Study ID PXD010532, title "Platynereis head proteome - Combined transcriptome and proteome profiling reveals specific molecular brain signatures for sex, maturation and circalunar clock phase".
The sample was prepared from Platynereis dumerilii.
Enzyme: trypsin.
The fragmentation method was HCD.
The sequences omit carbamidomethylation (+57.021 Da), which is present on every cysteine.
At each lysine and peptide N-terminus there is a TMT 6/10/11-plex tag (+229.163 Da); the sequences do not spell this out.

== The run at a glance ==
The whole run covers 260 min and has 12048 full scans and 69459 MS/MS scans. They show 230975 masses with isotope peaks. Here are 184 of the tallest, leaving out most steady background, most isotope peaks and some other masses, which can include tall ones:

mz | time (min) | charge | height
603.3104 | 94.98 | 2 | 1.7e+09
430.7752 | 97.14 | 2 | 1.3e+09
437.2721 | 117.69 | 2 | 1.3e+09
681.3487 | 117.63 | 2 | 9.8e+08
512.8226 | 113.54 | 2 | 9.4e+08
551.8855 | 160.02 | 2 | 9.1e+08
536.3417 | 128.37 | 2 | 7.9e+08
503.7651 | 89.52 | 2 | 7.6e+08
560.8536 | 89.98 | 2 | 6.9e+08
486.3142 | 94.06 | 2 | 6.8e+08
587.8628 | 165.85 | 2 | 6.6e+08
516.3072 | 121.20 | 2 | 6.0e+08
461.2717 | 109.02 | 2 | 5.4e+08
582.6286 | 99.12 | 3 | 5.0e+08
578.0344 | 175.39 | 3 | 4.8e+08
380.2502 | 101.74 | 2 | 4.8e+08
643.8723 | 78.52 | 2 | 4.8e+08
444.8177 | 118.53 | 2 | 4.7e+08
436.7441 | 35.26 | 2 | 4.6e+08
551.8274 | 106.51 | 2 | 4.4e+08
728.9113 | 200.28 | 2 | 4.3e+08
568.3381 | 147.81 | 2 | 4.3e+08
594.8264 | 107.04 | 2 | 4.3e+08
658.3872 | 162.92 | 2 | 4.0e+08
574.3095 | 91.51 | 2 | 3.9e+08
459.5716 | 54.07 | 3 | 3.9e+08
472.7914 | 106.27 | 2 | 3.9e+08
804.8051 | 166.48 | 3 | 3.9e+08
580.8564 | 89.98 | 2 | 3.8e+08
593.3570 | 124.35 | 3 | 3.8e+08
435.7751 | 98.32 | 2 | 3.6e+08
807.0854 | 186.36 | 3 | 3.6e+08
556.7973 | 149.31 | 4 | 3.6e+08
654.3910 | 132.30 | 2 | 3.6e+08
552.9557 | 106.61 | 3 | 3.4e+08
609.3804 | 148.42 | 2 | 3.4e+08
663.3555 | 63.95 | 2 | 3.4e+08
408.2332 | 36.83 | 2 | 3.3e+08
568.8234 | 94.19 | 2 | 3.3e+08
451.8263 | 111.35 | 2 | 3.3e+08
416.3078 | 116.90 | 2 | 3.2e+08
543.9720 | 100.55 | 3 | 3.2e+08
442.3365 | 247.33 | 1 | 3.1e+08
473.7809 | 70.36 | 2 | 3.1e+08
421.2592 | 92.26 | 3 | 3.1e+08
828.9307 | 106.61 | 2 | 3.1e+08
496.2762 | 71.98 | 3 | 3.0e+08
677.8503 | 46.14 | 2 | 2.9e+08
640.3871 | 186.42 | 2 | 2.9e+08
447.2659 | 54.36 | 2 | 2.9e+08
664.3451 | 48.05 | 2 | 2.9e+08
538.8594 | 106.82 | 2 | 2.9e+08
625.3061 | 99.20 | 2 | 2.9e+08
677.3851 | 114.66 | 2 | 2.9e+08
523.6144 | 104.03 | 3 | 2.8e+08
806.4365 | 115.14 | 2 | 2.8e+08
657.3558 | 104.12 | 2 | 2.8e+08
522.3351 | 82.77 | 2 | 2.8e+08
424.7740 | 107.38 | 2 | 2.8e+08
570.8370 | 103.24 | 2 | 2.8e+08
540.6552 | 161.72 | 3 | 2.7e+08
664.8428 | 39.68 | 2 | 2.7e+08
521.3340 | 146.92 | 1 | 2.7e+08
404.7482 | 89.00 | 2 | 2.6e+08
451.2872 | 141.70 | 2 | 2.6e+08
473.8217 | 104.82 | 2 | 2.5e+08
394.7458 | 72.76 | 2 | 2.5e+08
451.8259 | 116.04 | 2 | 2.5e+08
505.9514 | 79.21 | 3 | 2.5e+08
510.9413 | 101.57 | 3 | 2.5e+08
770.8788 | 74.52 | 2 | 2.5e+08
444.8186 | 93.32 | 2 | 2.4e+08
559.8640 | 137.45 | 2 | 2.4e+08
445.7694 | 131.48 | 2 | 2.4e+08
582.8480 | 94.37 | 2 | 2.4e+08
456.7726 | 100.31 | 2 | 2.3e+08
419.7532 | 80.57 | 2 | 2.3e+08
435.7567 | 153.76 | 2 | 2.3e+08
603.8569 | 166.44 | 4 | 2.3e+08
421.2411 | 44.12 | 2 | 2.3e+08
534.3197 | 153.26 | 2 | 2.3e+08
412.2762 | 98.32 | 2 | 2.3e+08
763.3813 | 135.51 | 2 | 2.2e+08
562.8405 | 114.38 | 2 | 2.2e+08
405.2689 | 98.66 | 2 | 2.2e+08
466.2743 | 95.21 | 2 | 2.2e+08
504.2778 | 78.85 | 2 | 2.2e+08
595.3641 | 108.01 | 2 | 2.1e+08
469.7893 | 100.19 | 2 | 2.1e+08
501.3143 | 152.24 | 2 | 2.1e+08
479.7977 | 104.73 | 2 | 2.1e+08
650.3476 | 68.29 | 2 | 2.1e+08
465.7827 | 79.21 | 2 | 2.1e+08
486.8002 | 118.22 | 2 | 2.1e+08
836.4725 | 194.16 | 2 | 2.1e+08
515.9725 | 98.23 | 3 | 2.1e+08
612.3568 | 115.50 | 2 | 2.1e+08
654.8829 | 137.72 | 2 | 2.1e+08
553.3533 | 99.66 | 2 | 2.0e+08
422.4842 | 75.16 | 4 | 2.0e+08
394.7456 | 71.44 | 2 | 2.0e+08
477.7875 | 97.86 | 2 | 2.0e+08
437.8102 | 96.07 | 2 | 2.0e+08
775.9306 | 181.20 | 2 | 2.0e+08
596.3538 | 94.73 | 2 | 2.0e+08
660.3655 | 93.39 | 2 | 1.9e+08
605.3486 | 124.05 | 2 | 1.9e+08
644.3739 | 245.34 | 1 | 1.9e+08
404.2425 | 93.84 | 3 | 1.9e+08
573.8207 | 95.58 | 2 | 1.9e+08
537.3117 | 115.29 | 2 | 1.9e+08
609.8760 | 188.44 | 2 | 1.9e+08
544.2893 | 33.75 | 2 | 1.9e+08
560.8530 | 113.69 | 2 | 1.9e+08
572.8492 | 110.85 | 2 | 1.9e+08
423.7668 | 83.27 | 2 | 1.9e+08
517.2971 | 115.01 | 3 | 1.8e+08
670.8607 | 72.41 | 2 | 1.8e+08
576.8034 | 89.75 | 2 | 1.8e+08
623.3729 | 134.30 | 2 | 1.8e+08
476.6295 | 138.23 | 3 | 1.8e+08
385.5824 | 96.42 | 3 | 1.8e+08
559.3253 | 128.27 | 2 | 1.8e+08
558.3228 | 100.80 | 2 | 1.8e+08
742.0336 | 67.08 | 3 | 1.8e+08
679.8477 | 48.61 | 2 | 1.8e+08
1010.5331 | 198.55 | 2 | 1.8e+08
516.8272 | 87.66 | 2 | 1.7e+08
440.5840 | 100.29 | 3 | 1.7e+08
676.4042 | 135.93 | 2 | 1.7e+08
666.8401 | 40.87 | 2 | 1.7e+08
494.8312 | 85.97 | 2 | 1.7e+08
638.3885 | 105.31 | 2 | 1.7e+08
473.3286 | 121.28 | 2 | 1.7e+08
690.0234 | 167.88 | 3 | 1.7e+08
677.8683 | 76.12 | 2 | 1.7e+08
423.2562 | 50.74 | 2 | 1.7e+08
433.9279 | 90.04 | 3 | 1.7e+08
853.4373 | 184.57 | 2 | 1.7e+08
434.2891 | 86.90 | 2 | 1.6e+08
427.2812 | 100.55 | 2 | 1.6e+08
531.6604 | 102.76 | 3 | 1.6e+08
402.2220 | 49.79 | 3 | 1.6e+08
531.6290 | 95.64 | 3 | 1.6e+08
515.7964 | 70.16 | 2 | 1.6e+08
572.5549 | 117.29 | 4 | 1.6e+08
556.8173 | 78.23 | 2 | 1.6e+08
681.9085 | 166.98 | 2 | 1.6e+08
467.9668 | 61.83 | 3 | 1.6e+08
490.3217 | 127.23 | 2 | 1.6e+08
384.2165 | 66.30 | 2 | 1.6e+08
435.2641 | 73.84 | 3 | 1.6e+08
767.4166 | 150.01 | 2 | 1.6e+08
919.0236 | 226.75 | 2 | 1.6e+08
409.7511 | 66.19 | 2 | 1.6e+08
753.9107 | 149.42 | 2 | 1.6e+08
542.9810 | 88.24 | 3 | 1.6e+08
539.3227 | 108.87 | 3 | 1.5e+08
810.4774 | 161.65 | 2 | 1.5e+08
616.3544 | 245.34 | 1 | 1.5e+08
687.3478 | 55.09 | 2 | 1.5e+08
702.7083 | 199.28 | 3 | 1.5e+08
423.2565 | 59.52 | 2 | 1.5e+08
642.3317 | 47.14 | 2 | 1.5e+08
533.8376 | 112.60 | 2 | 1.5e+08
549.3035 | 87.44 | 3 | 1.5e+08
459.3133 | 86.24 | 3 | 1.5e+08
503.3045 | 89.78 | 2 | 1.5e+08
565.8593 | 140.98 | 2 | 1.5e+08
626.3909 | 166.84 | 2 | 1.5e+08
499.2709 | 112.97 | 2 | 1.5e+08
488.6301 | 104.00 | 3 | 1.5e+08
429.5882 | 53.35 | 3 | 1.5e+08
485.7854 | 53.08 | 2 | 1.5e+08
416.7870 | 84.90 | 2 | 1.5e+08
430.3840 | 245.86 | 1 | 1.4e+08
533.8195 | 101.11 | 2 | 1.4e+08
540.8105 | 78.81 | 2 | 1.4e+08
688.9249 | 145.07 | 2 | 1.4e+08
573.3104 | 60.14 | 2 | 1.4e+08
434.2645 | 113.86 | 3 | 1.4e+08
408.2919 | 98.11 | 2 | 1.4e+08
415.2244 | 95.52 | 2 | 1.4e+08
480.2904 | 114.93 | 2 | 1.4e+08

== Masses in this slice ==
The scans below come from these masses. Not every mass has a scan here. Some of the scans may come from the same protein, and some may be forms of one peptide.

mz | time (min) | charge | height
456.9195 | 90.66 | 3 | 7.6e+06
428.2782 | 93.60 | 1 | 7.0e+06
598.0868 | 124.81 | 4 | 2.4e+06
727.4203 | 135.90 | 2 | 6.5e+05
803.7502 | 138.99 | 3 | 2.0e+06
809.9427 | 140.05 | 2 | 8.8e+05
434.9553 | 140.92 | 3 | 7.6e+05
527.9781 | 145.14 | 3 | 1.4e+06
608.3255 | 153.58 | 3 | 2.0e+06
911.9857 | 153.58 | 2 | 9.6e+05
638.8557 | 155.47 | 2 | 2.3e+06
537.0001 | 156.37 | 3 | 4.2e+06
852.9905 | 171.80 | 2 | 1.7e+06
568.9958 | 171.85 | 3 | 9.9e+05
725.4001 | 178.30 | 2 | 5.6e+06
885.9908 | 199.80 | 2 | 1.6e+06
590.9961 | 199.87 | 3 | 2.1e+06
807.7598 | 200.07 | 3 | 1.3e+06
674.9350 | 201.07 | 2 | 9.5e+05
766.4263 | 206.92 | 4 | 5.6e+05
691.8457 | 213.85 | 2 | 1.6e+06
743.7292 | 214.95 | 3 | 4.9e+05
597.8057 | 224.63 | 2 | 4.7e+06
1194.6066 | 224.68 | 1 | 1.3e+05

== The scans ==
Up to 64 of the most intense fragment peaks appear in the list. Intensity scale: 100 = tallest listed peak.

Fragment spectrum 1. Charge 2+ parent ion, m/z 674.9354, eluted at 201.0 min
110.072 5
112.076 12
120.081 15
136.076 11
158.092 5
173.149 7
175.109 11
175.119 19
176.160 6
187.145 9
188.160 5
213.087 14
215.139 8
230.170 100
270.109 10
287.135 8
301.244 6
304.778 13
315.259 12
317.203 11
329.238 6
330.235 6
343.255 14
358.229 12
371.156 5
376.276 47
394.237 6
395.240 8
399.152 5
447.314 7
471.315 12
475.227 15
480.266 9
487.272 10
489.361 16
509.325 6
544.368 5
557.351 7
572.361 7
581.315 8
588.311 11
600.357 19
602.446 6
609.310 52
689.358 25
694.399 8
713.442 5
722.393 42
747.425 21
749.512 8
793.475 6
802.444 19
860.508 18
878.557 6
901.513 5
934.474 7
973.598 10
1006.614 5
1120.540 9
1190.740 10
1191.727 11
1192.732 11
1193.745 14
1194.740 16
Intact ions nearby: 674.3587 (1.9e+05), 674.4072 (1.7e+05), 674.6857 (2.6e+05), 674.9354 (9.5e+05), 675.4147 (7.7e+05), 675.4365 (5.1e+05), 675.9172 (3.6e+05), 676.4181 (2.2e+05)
Assignment: QLELFLK
Confidence: 95%
From: Phosphoinositide phospholipase C (A0A8F3BYH4, Platynereis dumerilii)
Explained peaks: 120.08 is immonium F, 230.17 is cleaved tag, 330.24 is a(1), 358.23 is b(1), 376.28 is y(1), 471.32 is b(2), 489.36 is y(2), 572.36 is a(3), 600.36 is b(3), 713.44 is b(4), 749.51 is y(4), 860.51 is b(5), 878.56 is y(5), 973.60 is b(6)

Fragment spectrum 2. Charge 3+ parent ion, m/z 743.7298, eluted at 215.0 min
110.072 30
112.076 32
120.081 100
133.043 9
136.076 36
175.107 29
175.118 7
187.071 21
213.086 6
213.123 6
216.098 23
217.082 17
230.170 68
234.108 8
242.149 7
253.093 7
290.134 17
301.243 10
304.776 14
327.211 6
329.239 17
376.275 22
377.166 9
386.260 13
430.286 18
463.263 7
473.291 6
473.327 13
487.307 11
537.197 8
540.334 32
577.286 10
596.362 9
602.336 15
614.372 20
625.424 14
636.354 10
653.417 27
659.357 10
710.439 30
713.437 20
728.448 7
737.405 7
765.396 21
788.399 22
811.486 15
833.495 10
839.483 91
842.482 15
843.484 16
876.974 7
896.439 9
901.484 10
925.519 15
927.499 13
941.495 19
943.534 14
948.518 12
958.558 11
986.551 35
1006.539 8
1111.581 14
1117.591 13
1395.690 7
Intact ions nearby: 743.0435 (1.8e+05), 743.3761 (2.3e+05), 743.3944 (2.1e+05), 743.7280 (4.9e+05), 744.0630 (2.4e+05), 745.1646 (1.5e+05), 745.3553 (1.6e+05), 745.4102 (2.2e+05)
Assignment: VGPGLGEFMYDKELQS isolated at M+1
Confidence: 99%
From: Ferritin (A0A411F676, Platynereis dumerilii)
Explained peaks: 120.08 is immonium F, 136.08 is immonium Y, 187.07 is int(GE), 216.10 is y(2)-H2O, 217.08 is y(2)-NH3, 230.17 is cleaved tag, 234.11 is y(2), 242.15 is int(LQ), 301.24 is a(1), 329.24 is b(1), 386.26 is b(2), 473.29 is int(DK), 487.31 is int(KE), 540.33 is b(4), 602.34 is int(DKE), 625.42 is a(5), 636.35 is int(YDK), 653.42 is b(5), 710.44 is b(6), 728.45 is int(KELQ), 765.40 is int(YDKE), 811.49 is a(7), 833.50 is y(5), 839.48 is b(7), 876.97 is b(12) 2+, 941.50 is b(13) 2+, 948.52 is y(6), 958.56 is a(8), 986.55 is b(8), 1111.58 is y(7), 1117.59 is b(9), 1395.69 is b(11)

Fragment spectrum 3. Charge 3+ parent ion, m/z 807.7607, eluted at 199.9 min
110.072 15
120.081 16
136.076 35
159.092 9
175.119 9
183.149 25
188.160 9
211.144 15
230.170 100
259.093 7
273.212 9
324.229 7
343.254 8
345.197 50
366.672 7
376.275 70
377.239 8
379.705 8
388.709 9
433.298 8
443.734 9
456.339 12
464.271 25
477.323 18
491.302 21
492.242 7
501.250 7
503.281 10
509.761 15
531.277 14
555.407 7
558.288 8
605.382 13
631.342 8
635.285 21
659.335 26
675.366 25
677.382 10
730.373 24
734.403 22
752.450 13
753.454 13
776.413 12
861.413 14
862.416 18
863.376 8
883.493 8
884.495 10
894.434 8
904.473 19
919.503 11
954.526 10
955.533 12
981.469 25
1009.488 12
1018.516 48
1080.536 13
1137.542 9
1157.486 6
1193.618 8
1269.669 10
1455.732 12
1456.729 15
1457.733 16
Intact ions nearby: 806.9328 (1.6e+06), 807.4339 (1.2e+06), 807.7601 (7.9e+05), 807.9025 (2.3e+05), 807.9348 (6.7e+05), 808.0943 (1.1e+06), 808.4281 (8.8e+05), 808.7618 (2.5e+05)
Assignment: FSPNTQNPIIVSCGWDK
Confidence: 99%
From: Small ribosomal subunit protein RACK1 (RACK1, D2D3S7, Platynereis dumerilii)
Explained peaks: 120.08 is immonium F, 159.09 is immonium W, 230.17 is cleaved tag, 324.23 is int(PII), 376.28 is y(1), 377.24 is b(1), 464.27 is b(2), 491.30 is y(2), 675.37 is b(4), 677.38 is y(3), 734.40 is y(4), 776.41 is b(5), 894.43 is y(5), 904.47 is b(6), 981.47 is y(6), 1018.52 is b(7), 1080.54 is y(7), 1193.62 is y(8)

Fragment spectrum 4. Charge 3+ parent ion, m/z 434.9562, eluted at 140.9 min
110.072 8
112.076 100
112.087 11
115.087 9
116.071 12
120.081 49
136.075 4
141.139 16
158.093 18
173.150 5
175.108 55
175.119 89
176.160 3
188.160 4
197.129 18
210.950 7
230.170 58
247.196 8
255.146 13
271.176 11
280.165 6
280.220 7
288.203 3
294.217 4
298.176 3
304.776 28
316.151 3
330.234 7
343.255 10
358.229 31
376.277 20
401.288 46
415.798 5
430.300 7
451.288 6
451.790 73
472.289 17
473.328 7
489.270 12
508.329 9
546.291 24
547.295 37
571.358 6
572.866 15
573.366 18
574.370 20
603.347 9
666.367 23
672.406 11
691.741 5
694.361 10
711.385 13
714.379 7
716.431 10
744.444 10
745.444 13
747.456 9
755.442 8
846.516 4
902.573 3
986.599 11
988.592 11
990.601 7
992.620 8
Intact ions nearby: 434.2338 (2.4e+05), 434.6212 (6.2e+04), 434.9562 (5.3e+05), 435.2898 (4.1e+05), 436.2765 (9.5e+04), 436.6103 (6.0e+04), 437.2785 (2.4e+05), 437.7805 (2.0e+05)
Assignment: KISDLLR
Confidence: 95%
From: Heat shock 90 kDa protein (Q2N193, Platynereis dumerilii)
Explained peaks: 112.09 is immonium R-NH3, 158.09 is y(1)-NH3, 175.12 is y(1), 230.17 is cleaved tag, 271.18 is y(2)-NH3, 288.20 is y(2), 294.22 is b(1) 2+, 316.15 is int(ISD), 401.29 is y(3), 451.79 is b(4) 2+, 508.33 is b(5) 2+, 603.35 is y(5), 716.43 is y(6), 902.57 is b(4)

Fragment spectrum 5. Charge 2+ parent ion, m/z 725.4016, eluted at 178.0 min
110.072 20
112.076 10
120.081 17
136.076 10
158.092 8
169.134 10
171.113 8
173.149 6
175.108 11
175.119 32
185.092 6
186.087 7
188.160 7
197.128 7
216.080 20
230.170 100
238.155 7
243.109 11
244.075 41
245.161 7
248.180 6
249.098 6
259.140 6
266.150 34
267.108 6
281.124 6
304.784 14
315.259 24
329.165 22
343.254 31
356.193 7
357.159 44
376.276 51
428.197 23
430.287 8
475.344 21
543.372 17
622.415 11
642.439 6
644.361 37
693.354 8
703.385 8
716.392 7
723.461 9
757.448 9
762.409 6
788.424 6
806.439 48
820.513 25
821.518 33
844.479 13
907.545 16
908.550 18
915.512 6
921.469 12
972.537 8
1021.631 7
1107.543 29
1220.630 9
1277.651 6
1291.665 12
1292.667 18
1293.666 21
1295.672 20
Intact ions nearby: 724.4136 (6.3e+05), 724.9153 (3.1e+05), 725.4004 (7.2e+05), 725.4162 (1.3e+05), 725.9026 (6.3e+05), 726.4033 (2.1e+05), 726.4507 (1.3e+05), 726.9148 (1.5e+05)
Assignment: LWDLSAGTTTR
Confidence: 99%
From: Small ribosomal subunit protein RACK1 (RACK1, D2D3S7, Platynereis dumerilii)
Explained peaks: 158.09 is y(1)-NH3, 175.12 is y(1), 230.17 is cleaved tag, 259.14 is y(2)-NH3, 315.26 is a(1), 343.25 is b(1), 644.36 is b(3), 693.35 is y(7), 716.39 is prec-H2O 2+, 757.45 is b(4), 788.42 is y(8)-H2O, 806.44 is y(8), 844.48 is b(5), 915.51 is b(6), 921.47 is y(9), 972.54 is b(7), 1107.54 is y(10)

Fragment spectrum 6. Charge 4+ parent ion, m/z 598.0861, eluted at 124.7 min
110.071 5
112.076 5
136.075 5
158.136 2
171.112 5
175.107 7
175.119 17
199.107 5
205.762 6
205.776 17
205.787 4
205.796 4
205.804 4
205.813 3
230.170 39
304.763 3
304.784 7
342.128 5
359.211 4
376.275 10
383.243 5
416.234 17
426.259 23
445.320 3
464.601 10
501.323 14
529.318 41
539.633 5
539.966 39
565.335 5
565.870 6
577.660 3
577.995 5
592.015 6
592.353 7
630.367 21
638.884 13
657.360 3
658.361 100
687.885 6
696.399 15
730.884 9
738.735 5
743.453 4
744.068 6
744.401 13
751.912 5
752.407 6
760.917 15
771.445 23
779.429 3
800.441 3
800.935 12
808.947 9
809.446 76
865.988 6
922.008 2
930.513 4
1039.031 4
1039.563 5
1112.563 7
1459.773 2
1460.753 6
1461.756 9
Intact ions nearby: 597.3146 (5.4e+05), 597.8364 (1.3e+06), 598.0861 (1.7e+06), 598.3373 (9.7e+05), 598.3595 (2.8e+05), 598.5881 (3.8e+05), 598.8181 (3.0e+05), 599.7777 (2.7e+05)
Assignment: EGLELPEDEEEKKR isolated at M+1
Confidence: 99%
From: Heat shock 90 kDa protein (Q2N193, Platynereis dumerilii)
Explained peaks: 171.11 is int(GL), 175.12 is y(1), 230.17 is cleaved tag, 342.13 is int(PED), 359.21 is b(1), 383.24 is y(5) 3+, 416.23 is b(2), 426.26 is y(6) 3+, 445.32 is y(3) 2+, 464.60 is y(7) 3+, 501.32 is a(3), 529.32 is b(3), 539.97 is y(9) 3+, 577.66 is y(10) 3+, 578.00 is y(10) 3+ isotope, 630.37 is y(6)-NH3 2+, 638.88 is y(6) 2+, 658.36 is b(4), 687.89 is y(7)-NH3 2+, 696.40 is y(7) 2+, 738.74 is b(13) 3+, 743.45 is a(5), 751.91 is y(8)-H2O 2+, 752.41 is y(8)-NH3 2+, 760.92 is y(8) 2+, 771.45 is b(5), 800.44 is y(9)-H2O 2+, 800.94 is y(9)-NH3 2+, 809.45 is y(9) 2+, 865.99 is y(10) 2+, 930.51 is y(11) 2+, 1112.56 is b(8)

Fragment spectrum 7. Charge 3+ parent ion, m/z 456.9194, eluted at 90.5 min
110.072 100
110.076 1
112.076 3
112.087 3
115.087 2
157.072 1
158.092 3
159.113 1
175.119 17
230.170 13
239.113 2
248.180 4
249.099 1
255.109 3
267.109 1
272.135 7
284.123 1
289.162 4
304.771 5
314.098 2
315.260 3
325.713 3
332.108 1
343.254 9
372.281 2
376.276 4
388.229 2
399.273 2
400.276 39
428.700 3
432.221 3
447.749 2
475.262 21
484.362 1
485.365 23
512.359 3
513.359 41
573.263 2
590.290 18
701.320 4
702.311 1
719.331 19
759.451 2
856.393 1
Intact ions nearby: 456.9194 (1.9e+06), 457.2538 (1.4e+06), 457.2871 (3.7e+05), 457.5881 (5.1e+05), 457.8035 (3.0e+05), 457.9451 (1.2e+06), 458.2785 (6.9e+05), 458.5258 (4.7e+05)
Assignment: LGIHEDSVNR
Confidence: 99%
From: Heat shock 90 kDa protein (Q2N193, Platynereis dumerilii)
Explained peaks: 110.07 is immonium H, 112.09 is immonium R-NH3, 158.09 is y(1)-NH3, 175.12 is y(1), 230.17 is cleaved tag, 239.11 is int(HE-CO), 249.10 is int(HE-H2O), 267.11 is int(HE), 272.14 is y(2)-NH3, 289.16 is y(2), 314.10 is int(EDS-H2O), 315.26 is a(1), 325.71 is b(4) 2+, 332.11 is int(EDS), 343.25 is b(1), 372.28 is a(2), 388.23 is y(3), 400.28 is b(2), 428.70 is y(7) 2+, 447.75 is b(6) 2+, 475.26 is y(4), 485.37 is a(3), 513.36 is b(3), 573.26 is y(5)-NH3, 590.29 is y(5), 701.32 is y(6)-H2O, 702.31 is y(6)-NH3, 719.33 is y(6), 856.39 is y(7)

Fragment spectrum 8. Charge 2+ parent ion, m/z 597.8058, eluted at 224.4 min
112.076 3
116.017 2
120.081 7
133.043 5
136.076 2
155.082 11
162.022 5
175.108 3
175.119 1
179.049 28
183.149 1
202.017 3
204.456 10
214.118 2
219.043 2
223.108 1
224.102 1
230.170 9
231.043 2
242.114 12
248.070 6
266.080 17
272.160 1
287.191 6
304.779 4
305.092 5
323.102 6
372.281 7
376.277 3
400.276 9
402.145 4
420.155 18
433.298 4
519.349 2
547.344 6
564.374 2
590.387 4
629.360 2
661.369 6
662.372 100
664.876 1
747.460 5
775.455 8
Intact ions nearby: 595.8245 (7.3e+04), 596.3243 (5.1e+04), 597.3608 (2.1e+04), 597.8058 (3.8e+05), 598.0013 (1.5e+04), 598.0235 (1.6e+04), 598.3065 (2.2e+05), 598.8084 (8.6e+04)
Assignment: GIFDIPGSC
Confidence: 99%
From: Ependymin-related protein 4.9 (A0A411F673, Platynereis dumerilii)
Explained peaks: 120.08 is immonium F, 133.04 is immonium C(cam), 155.08 is int(PG), 179.05 is y(1), 224.10 is int(PGS-H2O), 230.17 is cleaved tag, 242.11 is int(PGS), 248.07 is y(2)-H2O, 266.08 is y(2), 287.19 is b(1), 305.09 is y(3)-H2O, 323.10 is y(3), 372.28 is a(2), 400.28 is b(2), 402.15 is y(4)-H2O, 420.16 is y(4), 519.35 is a(3), 547.34 is b(3), 662.37 is b(4), 747.46 is a(5), 775.46 is b(5)

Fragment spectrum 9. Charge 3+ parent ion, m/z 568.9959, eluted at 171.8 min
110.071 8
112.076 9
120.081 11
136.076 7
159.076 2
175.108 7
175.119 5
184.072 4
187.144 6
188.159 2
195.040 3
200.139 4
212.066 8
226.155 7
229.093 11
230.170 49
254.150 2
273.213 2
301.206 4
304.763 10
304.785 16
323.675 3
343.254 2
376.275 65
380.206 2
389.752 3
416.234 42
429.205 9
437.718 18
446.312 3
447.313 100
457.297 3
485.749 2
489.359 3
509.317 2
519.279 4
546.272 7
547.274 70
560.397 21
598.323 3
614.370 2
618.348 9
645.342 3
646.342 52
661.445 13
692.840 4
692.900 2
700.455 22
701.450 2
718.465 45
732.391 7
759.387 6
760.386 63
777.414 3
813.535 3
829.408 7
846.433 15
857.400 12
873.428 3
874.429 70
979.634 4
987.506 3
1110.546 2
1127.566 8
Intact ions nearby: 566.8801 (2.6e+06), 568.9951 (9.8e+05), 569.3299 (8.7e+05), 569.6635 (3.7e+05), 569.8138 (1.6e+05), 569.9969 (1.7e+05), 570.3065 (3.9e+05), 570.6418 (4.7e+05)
Assignment: ADMVNNLGTIAK
Confidence: 99%
From: Heat shock 90 kDa protein (Q2N193, Platynereis dumerilii)
Explained peaks: 159.08 is int(GT), 229.09 is int(NN), 230.17 is cleaved tag, 273.21 is a(1), 301.21 is b(1), 376.28 is y(1), 416.23 is b(2), 447.31 is y(2), 519.28 is a(3), 547.27 is b(3), 560.40 is y(3), 618.35 is a(4), 646.34 is b(4), 661.45 is y(4), 700.46 is y(5)-H2O, 718.47 is y(5), 732.39 is a(5), 760.39 is b(5), 813.54 is y(6)-H2O, 846.43 is a(6), 857.40 is b(6)-NH3, 874.43 is b(6), 987.51 is b(7), 1127.57 is b(9)-H2O

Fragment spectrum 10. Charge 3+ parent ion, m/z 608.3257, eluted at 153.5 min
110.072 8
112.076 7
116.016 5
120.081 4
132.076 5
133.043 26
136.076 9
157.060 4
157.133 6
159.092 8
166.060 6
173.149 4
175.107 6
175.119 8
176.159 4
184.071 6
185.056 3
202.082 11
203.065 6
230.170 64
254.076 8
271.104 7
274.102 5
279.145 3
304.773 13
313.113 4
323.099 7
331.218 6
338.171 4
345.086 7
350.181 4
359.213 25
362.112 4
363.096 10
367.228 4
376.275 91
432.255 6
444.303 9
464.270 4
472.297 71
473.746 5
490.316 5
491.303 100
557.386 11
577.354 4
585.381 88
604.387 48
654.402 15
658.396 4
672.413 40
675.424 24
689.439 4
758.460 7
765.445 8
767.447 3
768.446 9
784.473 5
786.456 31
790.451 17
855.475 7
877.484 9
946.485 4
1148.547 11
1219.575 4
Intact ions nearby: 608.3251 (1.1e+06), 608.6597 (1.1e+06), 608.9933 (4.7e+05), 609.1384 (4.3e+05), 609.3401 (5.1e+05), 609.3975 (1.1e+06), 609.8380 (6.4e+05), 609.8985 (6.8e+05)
Assignment: ELISNCSDALDK
Confidence: 99%
From: Heat shock 90 kDa protein (Q2N193, Platynereis dumerilii)
Explained peaks: 133.04 is immonium C(cam), 184.07 is int(SN-H2O), 185.06 is int(SD-H2O), 202.08 is int(SN), 203.07 is int(SD), 230.17 is cleaved tag, 274.10 is int(SDA), 331.22 is a(1), 345.09 is int(CSD-H2O), 359.21 is b(1), 362.11 is int(SNC), 363.10 is int(CSD), 376.28 is y(1), 444.30 is a(2), 472.30 is b(2), 491.30 is y(2), 557.39 is a(3), 585.38 is b(3), 604.39 is y(3), 654.40 is b(4)-H2O, 658.40 is y(4)-NH3, 672.41 is b(4), 675.42 is y(4), 758.46 is a(5), 768.45 is b(5)-H2O, 786.46 is b(5), 790.45 is y(5), 877.48 is y(6), 946.49 is b(6), 1148.55 is b(8), 1219.58 is b(9)

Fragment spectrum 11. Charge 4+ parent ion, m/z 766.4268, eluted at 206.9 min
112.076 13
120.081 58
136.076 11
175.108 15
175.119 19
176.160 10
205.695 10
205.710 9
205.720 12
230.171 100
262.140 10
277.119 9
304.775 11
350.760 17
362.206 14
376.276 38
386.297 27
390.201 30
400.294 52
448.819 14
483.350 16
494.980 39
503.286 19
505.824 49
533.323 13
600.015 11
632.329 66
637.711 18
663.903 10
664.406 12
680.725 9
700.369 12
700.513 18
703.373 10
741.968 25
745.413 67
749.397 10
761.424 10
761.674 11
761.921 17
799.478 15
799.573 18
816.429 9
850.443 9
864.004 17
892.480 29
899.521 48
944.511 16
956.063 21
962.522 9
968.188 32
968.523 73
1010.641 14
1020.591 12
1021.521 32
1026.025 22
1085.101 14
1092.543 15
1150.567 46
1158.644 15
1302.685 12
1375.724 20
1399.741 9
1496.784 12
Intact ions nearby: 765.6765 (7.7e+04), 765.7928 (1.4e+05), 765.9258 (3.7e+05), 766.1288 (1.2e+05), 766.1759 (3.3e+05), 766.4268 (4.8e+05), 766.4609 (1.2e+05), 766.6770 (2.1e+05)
Assignment: CIELFEEIAEDKDNYKK isolated at M+2
Confidence: 99%
From: Heat shock 90 kDa protein (Q2N193, Platynereis dumerilii)
Explained peaks: 120.08 is immonium F, 136.08 is immonium Y, 230.17 is cleaved tag, 277.12 is int(FE), 362.21 is a(1), 376.28 is y(1), 390.20 is b(1), 494.98 is y(6) 3+, 503.29 is b(2), 505.82 is y(4) 2+, 533.32 is y(7) 3+, 600.02 is y(9) 3+, 632.33 is b(3), 637.71 is y(10) 3+, 680.73 is y(11) 3+, 741.97 is y(6) 2+, 745.41 is b(4), 761.42 is prec-H2O 4+, 761.67 is prec-NH3 4+, 761.92 is prec-NH3 4+ isotope, 799.48 is y(7) 2+, 864.00 is y(8) 2+, 892.48 is b(5), 899.52 is y(9) 2+, 956.06 is y(10) 2+, 1010.64 is y(4), 1020.59 is y(11) 2+, 1021.52 is b(6), 1026.03 is b(13) 2+, 1085.10 is y(12) 2+, 1150.57 is b(7), 1158.64 is y(13) 2+

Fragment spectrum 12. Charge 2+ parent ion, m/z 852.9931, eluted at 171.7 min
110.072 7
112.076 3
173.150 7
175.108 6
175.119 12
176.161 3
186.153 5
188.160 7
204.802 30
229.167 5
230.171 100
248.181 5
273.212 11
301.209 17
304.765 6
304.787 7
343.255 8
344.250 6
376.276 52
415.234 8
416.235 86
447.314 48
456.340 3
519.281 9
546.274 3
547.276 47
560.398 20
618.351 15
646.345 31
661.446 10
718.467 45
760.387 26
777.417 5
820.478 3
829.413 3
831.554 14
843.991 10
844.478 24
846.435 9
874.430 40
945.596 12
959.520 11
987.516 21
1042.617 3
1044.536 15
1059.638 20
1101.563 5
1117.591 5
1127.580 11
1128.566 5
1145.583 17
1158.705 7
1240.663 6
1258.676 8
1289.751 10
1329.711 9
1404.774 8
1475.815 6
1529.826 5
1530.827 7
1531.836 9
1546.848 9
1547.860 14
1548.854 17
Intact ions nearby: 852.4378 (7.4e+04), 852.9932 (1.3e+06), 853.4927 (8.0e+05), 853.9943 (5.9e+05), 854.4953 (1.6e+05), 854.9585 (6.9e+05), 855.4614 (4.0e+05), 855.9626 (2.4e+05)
Same neutral mass as scan 9, at another charge and at about the same time. Shared peaks include scan 9's b(5), b(6), b(7), y(1), y(2), y(3), y(4) and y(5).
Assignment: ADMVNNLGTIAK
Confidence: 99%
From: Heat shock 90 kDa protein (Q2N193, Platynereis dumerilii)
Explained peaks: 230.17 is cleaved tag, 273.21 is a(1), 301.21 is b(1), 376.28 is y(1), 416.24 is b(2), 447.31 is y(2), 519.28 is a(3), 547.28 is b(3), 560.40 is y(3), 618.35 is a(4), 646.35 is b(4), 661.45 is y(4), 718.47 is y(5), 760.39 is b(5), 831.55 is y(6), 843.99 is prec-H2O 2+, 844.48 is prec-NH3 2+, 846.44 is a(6), 874.43 is b(6), 945.60 is y(7), 959.52 is a(7), 987.52 is b(7), 1042.62 is y(8)-NH3, 1044.54 is b(8), 1059.64 is y(8), 1117.59 is a(9), 1127.58 is b(9)-H2O, 1128.57 is b(9)-NH3, 1145.58 is b(9), 1158.71 is y(9), 1240.66 is b(10)-H2O, 1258.68 is b(10), 1289.75 is y(10), 1329.71 is b(11), 1404.77 is y(11)

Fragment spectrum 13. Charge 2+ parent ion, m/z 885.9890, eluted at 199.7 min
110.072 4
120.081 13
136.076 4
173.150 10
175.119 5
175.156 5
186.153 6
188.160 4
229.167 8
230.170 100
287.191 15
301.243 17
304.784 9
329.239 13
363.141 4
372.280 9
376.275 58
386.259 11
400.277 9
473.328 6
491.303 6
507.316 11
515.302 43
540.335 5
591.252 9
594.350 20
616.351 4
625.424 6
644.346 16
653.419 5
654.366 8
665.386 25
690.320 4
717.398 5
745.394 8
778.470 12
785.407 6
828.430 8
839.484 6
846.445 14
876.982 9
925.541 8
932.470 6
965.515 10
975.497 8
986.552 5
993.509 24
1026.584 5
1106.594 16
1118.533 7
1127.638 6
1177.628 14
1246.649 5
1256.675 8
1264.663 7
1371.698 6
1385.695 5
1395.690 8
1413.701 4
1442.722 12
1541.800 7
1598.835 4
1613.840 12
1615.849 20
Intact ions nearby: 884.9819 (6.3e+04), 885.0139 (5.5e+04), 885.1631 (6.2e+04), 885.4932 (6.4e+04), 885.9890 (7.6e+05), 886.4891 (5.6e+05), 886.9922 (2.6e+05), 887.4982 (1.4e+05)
Assignment: VGPGLGEFMYDK
Confidence: 90%
From: Ferritin (A0A411F676, Platynereis dumerilii)
Explained peaks: 120.08 is immonium F, 136.08 is immonium Y, 230.17 is cleaved tag, 301.24 is a(1), 329.24 is b(1), 376.28 is y(1), 386.26 is b(2), 491.30 is y(2), 540.34 is b(4), 625.42 is a(5), 653.42 is b(5), 654.37 is y(3), 785.41 is y(4), 839.48 is b(7), 876.98 is prec-H2O 2+, 932.47 is y(5), 986.55 is b(8), 1118.53 is y(7), 1385.70 is y(10), 1395.69 is b(11), 1442.72 is y(11)

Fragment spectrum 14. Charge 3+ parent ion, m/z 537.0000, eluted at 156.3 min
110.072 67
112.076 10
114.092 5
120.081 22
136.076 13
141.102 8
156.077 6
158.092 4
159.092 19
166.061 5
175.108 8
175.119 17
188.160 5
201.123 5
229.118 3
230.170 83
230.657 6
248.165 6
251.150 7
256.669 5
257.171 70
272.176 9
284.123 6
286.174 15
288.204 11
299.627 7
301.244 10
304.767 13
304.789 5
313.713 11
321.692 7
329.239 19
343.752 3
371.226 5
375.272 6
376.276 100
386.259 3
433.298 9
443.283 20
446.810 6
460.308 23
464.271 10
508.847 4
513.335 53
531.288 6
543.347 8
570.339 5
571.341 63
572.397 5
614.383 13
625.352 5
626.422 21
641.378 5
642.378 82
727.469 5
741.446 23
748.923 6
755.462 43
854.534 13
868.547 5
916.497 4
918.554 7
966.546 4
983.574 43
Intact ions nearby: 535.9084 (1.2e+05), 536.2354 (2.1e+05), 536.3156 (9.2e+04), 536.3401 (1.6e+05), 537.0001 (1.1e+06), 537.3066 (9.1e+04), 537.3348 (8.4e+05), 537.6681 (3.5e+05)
Assignment: VNQALLDLHK
Confidence: 99%
From: Ferritin (A0A411F676, Platynereis dumerilii)
Explained peaks: 110.07 is immonium H, 201.12 is int(LD-CO), 229.12 is int(LD), 230.17 is cleaved tag, 251.15 is int(LH), 257.17 is y(2) 2+, 301.24 is a(1), 313.71 is y(3) 2+, 329.24 is b(1), 371.23 is y(4) 2+, 376.28 is y(1), 443.28 is b(2), 513.34 is y(2), 543.35 is a(3), 571.34 is b(3), 614.38 is a(4), 625.35 is b(4)-NH3, 626.42 is y(3), 642.38 is b(4), 727.47 is a(5), 741.45 is y(4), 755.46 is b(5), 854.53 is y(5), 868.55 is b(6), 966.55 is b(7)-NH3, 983.57 is b(7)

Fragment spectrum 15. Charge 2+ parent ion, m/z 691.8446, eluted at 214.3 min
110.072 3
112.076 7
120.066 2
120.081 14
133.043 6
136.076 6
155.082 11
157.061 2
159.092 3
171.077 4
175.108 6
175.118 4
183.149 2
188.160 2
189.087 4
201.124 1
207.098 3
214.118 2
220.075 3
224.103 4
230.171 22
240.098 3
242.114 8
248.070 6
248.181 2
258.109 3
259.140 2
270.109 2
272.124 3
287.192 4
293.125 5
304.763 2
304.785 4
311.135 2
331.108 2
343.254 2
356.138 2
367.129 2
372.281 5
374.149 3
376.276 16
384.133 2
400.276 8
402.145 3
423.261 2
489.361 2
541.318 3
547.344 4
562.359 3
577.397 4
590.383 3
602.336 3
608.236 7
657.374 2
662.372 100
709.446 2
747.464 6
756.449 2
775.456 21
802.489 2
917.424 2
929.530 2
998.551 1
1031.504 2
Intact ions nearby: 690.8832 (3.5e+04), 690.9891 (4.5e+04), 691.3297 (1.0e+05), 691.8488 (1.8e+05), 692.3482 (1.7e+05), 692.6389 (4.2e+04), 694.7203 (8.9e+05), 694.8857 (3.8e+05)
Against scan 8, this peptide measures about 188.08 Da heavier. Recurring here: that scan's b(1), b(2), b(3), b(4) and b(5). Shifted by that mass: scan 8's y(1) to 367.13 (y(3) here), y(4) to 608.24 (y(6) here).
Assignment: GIFDIPGSCST
Confidence: 99%
From: Ependymin-related protein 4.9 (A0A411F673, Platynereis dumerilii)
Explained peaks: 120.07 is y(1), 120.08 is immonium F, 133.04 is immonium C(cam), 155.08 is int(PG), 189.09 is y(2)-H2O, 207.10 is y(2), 220.08 is int(SC-CO), 224.10 is int(PGS-H2O), 230.17 is cleaved tag, 242.11 is int(PGS), 248.07 is int(SC), 287.19 is b(1), 367.13 is y(3), 372.28 is a(2), 400.28 is b(2), 402.15 is int(PGSC), 547.34 is b(3), 608.24 is y(6), 662.37 is b(4), 747.46 is a(5), 775.46 is b(5), 929.53 is b(7), 998.55 is b(8)-H2O

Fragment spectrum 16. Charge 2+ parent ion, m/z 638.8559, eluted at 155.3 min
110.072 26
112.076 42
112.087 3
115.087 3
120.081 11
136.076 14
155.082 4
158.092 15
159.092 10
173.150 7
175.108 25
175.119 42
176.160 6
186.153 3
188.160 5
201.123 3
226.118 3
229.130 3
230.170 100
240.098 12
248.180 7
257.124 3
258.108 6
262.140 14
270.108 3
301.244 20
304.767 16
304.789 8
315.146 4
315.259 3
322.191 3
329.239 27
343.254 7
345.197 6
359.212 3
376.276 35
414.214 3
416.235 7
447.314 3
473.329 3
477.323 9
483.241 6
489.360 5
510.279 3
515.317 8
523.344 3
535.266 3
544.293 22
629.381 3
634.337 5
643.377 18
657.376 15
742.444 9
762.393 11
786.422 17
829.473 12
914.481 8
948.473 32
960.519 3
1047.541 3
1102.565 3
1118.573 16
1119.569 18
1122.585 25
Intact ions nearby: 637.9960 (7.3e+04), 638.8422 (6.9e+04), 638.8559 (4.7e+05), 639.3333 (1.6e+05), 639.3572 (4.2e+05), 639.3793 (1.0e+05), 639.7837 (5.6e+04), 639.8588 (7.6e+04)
Assignment: VWQVSMAAR
Confidence: 99%
From: Small ribosomal subunit protein RACK1 (RACK1, D2D3S7, Platynereis dumerilii)
Explained peaks: 112.09 is immonium R-NH3, 158.09 is y(1)-NH3, 159.09 is immonium W, 175.12 is y(1), 229.13 is y(2)-NH3, 230.17 is cleaved tag, 301.24 is a(1), 329.24 is b(1), 414.21 is int(WQV), 515.32 is b(2), 535.27 is y(5), 634.34 is y(6), 643.38 is b(3), 742.44 is b(4), 762.39 is y(7), 829.47 is b(5), 948.47 is y(8), 960.52 is b(6)

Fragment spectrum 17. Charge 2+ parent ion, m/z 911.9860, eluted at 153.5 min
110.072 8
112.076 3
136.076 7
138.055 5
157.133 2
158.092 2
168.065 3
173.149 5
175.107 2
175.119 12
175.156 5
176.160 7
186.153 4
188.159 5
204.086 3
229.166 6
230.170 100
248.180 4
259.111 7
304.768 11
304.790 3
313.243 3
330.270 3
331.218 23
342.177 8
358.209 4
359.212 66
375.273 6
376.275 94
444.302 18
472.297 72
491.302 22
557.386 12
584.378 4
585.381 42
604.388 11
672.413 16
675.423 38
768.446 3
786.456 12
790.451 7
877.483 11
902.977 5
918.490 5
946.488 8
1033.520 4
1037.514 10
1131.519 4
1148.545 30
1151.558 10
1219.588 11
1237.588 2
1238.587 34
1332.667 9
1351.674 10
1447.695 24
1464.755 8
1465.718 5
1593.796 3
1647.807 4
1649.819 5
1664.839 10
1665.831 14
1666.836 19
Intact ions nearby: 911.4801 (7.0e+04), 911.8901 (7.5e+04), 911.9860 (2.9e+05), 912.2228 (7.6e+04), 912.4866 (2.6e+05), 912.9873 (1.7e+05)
Same neutral mass as scan 10, in a different charge state and at about the same time. Shared peaks include scan 10's b(8), b(9), y(1), y(2), y(3), y(4), y(5) and y(6).
Assignment: ELISNCSDALDK
Confidence: 99%
From: Heat shock 90 kDa protein (Q2N193, Platynereis dumerilii)
Explained peaks: 230.17 is cleaved tag, 331.22 is a(1), 359.21 is b(1), 376.28 is y(1), 444.30 is a(2), 472.30 is b(2), 491.30 is y(2), 557.39 is a(3), 585.38 is b(3), 604.39 is y(3), 672.41 is b(4), 675.42 is y(4), 768.45 is b(5)-H2O, 786.46 is b(5), 790.45 is y(5), 877.48 is y(6), 902.98 is prec-H2O 2+, 918.49 is a(6), 946.49 is b(6), 1033.52 is b(7), 1037.51 is y(7), 1131.52 is b(8)-NH3, 1148.55 is b(8), 1151.56 is y(8), 1219.59 is b(9), 1238.59 is y(9), 1332.67 is b(10), 1351.67 is y(10), 1447.70 is b(11), 1464.76 is y(11)

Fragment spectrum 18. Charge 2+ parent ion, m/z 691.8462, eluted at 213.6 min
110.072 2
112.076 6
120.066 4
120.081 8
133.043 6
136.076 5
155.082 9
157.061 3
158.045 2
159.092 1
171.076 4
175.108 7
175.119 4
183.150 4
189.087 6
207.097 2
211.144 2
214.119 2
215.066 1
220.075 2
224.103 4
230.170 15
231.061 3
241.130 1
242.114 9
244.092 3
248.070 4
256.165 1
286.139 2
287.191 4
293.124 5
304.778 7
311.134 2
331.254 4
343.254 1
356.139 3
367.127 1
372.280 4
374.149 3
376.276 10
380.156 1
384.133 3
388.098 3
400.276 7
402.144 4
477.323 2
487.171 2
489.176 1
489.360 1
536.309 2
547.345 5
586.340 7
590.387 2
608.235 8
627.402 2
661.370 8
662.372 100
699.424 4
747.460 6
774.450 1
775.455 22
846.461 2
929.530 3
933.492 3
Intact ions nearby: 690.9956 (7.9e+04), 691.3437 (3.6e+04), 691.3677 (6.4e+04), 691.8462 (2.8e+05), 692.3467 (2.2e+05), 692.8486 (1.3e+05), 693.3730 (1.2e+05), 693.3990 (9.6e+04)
The same precursor as scan 15. Recurring here: that scan's b(3), b(4), b(5), b(7), y(1), y(2), y(3) and y(6).
Assignment: GIFDIPGSCST
Confidence: 99%
From: Ependymin-related protein 4.9 (A0A411F673, Platynereis dumerilii)
Explained peaks: 120.07 is y(1), 120.08 is immonium F, 133.04 is immonium C(cam), 155.08 is int(PG), 183.15 is int(IP-CO), 189.09 is y(2)-H2O, 207.10 is y(2), 211.14 is int(IP), 220.08 is int(SC-CO), 224.10 is int(PGS-H2O), 230.17 is cleaved tag, 242.11 is int(PGS), 248.07 is int(SC), 287.19 is b(1), 367.13 is y(3), 372.28 is a(2), 400.28 is b(2), 402.14 is int(PGSC), 489.18 is int(PGSCS), 547.35 is b(3), 608.24 is y(6), 662.37 is b(4), 747.46 is a(5), 775.46 is b(5), 929.53 is b(7)

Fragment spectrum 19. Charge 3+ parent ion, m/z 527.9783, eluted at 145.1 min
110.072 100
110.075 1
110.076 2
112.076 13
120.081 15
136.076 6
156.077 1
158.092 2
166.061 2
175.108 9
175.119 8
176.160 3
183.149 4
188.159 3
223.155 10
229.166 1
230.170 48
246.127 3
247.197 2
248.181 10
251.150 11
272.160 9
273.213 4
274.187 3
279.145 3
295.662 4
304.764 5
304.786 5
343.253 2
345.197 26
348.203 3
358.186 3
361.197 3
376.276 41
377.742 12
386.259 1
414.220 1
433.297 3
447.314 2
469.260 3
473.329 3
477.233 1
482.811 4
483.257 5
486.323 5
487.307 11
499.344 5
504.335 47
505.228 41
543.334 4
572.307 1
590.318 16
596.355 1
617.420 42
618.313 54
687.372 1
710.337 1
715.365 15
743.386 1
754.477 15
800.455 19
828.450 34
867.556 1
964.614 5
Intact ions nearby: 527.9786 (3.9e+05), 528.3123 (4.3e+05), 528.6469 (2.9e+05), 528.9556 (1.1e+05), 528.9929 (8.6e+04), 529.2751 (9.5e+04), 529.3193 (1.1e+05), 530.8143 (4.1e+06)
Assignment: N[Deamidated]CIPIHLQK
Confidence: 99%
From: Ependymin-related protein 4.9 (A0A411F673, Platynereis dumerilii)
Explained peaks: 110.07 is immonium H, 223.16 is int(IH-CO), 230.17 is cleaved tag, 251.15 is int(IH), 345.20 is b(1), 348.20 is int(PIH), 376.28 is y(1), 377.74 is y(4) 2+, 477.23 is a(2), 482.81 is y(6) 2+, 483.26 is b(6) 2+, 486.32 is y(2)-H2O, 487.31 is y(2)-NH3, 504.34 is y(2), 505.23 is b(2), 590.32 is a(3), 617.42 is y(3), 618.31 is b(3), 687.37 is a(4), 715.37 is b(4), 754.48 is y(4), 800.46 is a(5), 828.45 is b(5), 867.56 is y(5), 964.61 is y(6)

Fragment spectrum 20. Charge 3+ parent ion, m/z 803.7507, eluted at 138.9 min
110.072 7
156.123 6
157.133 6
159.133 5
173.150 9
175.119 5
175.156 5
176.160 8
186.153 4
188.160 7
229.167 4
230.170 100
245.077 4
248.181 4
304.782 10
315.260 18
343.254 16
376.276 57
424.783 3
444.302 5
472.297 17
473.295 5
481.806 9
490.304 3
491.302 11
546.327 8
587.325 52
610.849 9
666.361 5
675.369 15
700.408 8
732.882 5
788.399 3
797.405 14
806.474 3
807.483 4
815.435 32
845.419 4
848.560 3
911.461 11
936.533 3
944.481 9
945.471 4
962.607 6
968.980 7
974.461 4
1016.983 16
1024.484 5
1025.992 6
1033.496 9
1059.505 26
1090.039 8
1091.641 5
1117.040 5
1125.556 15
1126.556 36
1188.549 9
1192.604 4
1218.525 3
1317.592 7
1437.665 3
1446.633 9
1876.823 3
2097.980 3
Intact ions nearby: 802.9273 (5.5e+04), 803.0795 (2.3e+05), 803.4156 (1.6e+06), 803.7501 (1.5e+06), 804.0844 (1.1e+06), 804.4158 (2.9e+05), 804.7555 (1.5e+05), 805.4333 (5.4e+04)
Assignment: IEDLDEDEEENKDK isolated at M+1
Confidence: 99%
From: Heat shock 90 kDa protein (Q2N193, Platynereis dumerilii)
Explained peaks: 230.17 is cleaved tag, 245.08 is int(ED), 315.26 is a(1), 343.25 is b(1), 376.28 is y(1), 424.78 is y(3) 2+, 444.30 is a(2), 472.30 is b(2), 473.30 is y(2)-H2O, 481.81 is y(4) 2+, 491.30 is y(2), 546.33 is y(5) 2+, 587.33 is b(3), 610.85 is y(6) 2+, 666.36 is y(7)-H2O 2+, 675.37 is y(7) 2+, 700.41 is b(4), 732.88 is y(8) 2+, 788.40 is y(9)-H2O 2+, 797.41 is y(9) 2+, 815.44 is b(5), 848.56 is y(3), 911.46 is y(11) 2+, 944.48 is b(6), 962.61 is y(4), 968.98 is y(12) 2+, 1016.98 is b(13) 2+, 1024.48 is y(13)-H2O 2+, 1033.50 is y(13) 2+, 1059.51 is b(7), 1091.64 is y(5), 1188.55 is b(8), 1317.59 is b(9), 1446.63 is b(10)

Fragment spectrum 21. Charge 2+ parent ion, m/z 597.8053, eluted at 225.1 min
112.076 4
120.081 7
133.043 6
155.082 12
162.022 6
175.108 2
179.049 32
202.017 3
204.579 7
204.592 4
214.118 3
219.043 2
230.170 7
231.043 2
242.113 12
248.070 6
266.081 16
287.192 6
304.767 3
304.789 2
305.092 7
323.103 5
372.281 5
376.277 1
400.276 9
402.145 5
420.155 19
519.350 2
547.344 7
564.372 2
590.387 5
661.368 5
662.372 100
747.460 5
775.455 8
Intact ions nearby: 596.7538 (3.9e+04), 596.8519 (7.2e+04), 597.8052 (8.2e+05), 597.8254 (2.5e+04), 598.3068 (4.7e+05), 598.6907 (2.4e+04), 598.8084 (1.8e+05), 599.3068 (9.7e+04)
Same precursor as scan 8. Recurring here: that scan's b(2), b(3), b(4), b(5), y(1), y(2), y(3) and y(4).
Assignment: GIFDIPGSC
Confidence: 99%
From: Ependymin-related protein 4.9 (A0A411F673, Platynereis dumerilii)
Explained peaks: 120.08 is immonium F, 133.04 is immonium C(cam), 155.08 is int(PG), 179.05 is y(1), 230.17 is cleaved tag, 242.11 is int(PGS), 248.07 is y(2)-H2O, 266.08 is y(2), 287.19 is b(1), 305.09 is y(3)-H2O, 323.10 is y(3), 372.28 is a(2), 400.28 is b(2), 402.15 is y(4)-H2O, 420.16 is y(4), 519.35 is a(3), 547.34 is b(3), 662.37 is b(4), 747.46 is a(5), 775.46 is b(5)

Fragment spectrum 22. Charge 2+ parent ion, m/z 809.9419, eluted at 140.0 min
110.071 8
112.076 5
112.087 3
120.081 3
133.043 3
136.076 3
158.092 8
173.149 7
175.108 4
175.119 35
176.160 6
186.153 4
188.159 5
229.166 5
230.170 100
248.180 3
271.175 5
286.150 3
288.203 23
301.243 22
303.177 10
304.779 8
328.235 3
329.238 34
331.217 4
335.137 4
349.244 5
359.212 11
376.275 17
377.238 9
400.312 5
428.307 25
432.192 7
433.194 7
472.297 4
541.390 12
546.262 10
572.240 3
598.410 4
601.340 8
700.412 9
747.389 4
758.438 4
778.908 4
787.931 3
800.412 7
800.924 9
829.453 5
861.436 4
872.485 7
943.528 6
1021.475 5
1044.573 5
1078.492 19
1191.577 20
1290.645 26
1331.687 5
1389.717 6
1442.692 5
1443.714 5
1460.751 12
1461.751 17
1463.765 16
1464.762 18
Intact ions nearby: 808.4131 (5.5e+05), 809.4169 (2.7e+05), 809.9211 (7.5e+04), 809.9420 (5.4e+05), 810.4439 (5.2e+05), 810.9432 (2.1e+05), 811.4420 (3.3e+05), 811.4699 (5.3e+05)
Assignment: VVLGCNATGTELR
Confidence: 99%
From: Synaptotagmin (syt, A6YIC3, Platynereis dumerilii)
Explained peaks: 112.09 is immonium R-NH3, 133.04 is immonium C(cam), 158.09 is y(1)-NH3, 175.12 is y(1), 230.17 is cleaved tag, 271.18 is y(2)-NH3, 288.20 is y(2), 301.24 is a(1), 329.24 is b(1), 400.31 is a(2), 428.31 is b(2), 541.39 is b(3), 598.41 is b(4), 747.39 is y(7), 758.44 is b(5), 861.44 is y(8), 872.49 is b(6), 943.53 is b(7), 1021.48 is y(9), 1044.57 is b(8), 1078.49 is y(10), 1191.58 is y(11), 1290.65 is y(12), 1331.69 is b(11)

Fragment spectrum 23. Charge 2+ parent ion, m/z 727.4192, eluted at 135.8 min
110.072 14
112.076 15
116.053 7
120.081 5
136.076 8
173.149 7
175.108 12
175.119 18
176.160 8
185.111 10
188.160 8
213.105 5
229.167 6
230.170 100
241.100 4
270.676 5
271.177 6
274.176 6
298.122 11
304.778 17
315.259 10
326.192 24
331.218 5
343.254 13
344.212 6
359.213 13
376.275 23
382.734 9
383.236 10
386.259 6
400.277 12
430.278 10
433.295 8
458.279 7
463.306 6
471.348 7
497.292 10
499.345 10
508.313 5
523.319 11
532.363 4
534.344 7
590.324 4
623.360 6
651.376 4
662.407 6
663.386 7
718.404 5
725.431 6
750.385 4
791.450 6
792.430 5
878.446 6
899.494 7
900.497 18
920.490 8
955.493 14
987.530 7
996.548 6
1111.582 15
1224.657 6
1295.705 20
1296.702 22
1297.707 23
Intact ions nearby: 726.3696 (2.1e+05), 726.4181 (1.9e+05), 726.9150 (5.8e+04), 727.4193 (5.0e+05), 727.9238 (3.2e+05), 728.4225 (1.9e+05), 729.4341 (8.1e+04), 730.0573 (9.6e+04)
Assignment: IGVYEETGK
Confidence: 99%
From: Phosphoinositide phospholipase C (A0A8F3BYH4, Platynereis dumerilii)
Explained peaks: 136.08 is immonium Y, 230.17 is cleaved tag, 315.26 is a(1), 343.25 is b(1), 376.28 is y(1), 400.28 is b(2), 433.30 is y(2), 471.35 is a(3), 499.35 is b(3), 534.34 is y(3), 662.41 is b(4), 663.39 is y(4), 791.45 is b(5), 792.43 is y(5), 920.49 is b(6), 955.49 is y(6), 1111.58 is y(8)

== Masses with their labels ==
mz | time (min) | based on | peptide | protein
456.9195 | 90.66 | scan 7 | LGIHEDSVNR | Heat shock 90 kDa protein (Q2N193)
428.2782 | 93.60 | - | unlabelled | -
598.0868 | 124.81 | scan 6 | EGLELPEDEEEKKR isolated at M+1 | Heat shock 90 kDa protein (Q2N193)
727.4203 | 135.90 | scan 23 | IGVYEETGK | Phosphoinositide phospholipase C (A0A8F3BYH4)
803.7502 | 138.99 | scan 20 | IEDLDEDEEENKDK isolated at M+1 | Heat shock 90 kDa protein (Q2N193)
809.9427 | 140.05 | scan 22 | VVLGCNATGTELR | syt
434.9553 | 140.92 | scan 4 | KISDLLR | Heat shock 90 kDa protein (Q2N193)
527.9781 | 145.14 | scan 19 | N[Deamidated]CIPIHLQK | Ependymin-related protein 4.9 (A0A411F673)
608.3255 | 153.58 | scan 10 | ELISNCSDALDK | Heat shock 90 kDa protein (Q2N193)
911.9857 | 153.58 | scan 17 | ELISNCSDALDK | Heat shock 90 kDa protein (Q2N193)
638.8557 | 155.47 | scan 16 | VWQVSMAAR | RACK1
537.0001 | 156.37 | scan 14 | VNQALLDLHK | Ferritin (A0A411F676)
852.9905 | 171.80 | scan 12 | ADMVNNLGTIAK | Heat shock 90 kDa protein (Q2N193)
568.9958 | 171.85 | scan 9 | ADMVNNLGTIAK | Heat shock 90 kDa protein (Q2N193)
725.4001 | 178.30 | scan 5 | LWDLSAGTTTR | RACK1
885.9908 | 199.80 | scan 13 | VGPGLGEFMYDK | Ferritin (A0A411F676)
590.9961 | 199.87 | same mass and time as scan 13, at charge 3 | VGPGLGEFMYDK | Ferritin (A0A411F676)
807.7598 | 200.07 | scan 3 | FSPNTQNPIIVSCGWDK | RACK1
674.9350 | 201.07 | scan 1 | QLELFLK | Phosphoinositide phospholipase C (A0A8F3BYH4)
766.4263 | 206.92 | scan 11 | CIELFEEIAEDKDNYKK isolated at M+2 | Heat shock 90 kDa protein (Q2N193)
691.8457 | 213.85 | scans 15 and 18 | GIFDIPGSCST | Ependymin-related protein 4.9 (A0A411F673)
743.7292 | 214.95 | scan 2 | VGPGLGEFMYDKELQS isolated at M+1 | Ferritin (A0A411F676)
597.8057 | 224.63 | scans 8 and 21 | GIFDIPGSC | Ependymin-related protein 4.9 (A0A411F673)
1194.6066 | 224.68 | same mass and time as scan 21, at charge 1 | GIFDIPGSC | Ependymin-related protein 4.9 (A0A411F673)

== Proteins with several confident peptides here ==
- Scans 1 and 23: 2 peptides of Phosphoinositide phospholipase C (A0A8F3BYH4, Platynereis dumerilii). These scans cover residues 112-118 and 398-406 of its 420 residues.
- Scans 2, 13 and 14: 3 peptides of Ferritin (A0A411F676, Platynereis dumerilii). These scans cover residues 110-119 and 158-173 of its 173 residues.
- Scans 3, 5 and 16: 3 peptides of Small ribosomal subunit protein RACK1 (RACK1, D2D3S7, Platynereis dumerilii). These scans cover residues 89-99, 157-173 and 310-318 of its 318 residues.
- Scans 4, 6, 7, 9, 10, 11, 12, 17 and 20: 7 peptides of Heat shock 90 kDa protein (Q2N193, Platynereis dumerilii). These scans cover residues 23-34, 77-88, 231-244, 390-406, 417-426, 428-434 and 517-530 of its 573 residues.
- Scans 8, 15, 18, 19 and 21: 3 peptides of Ependymin-related protein 4.9 (A0A411F673, Platynereis dumerilii). These scans cover residues 149-157 and 183-193 of its 213 residues.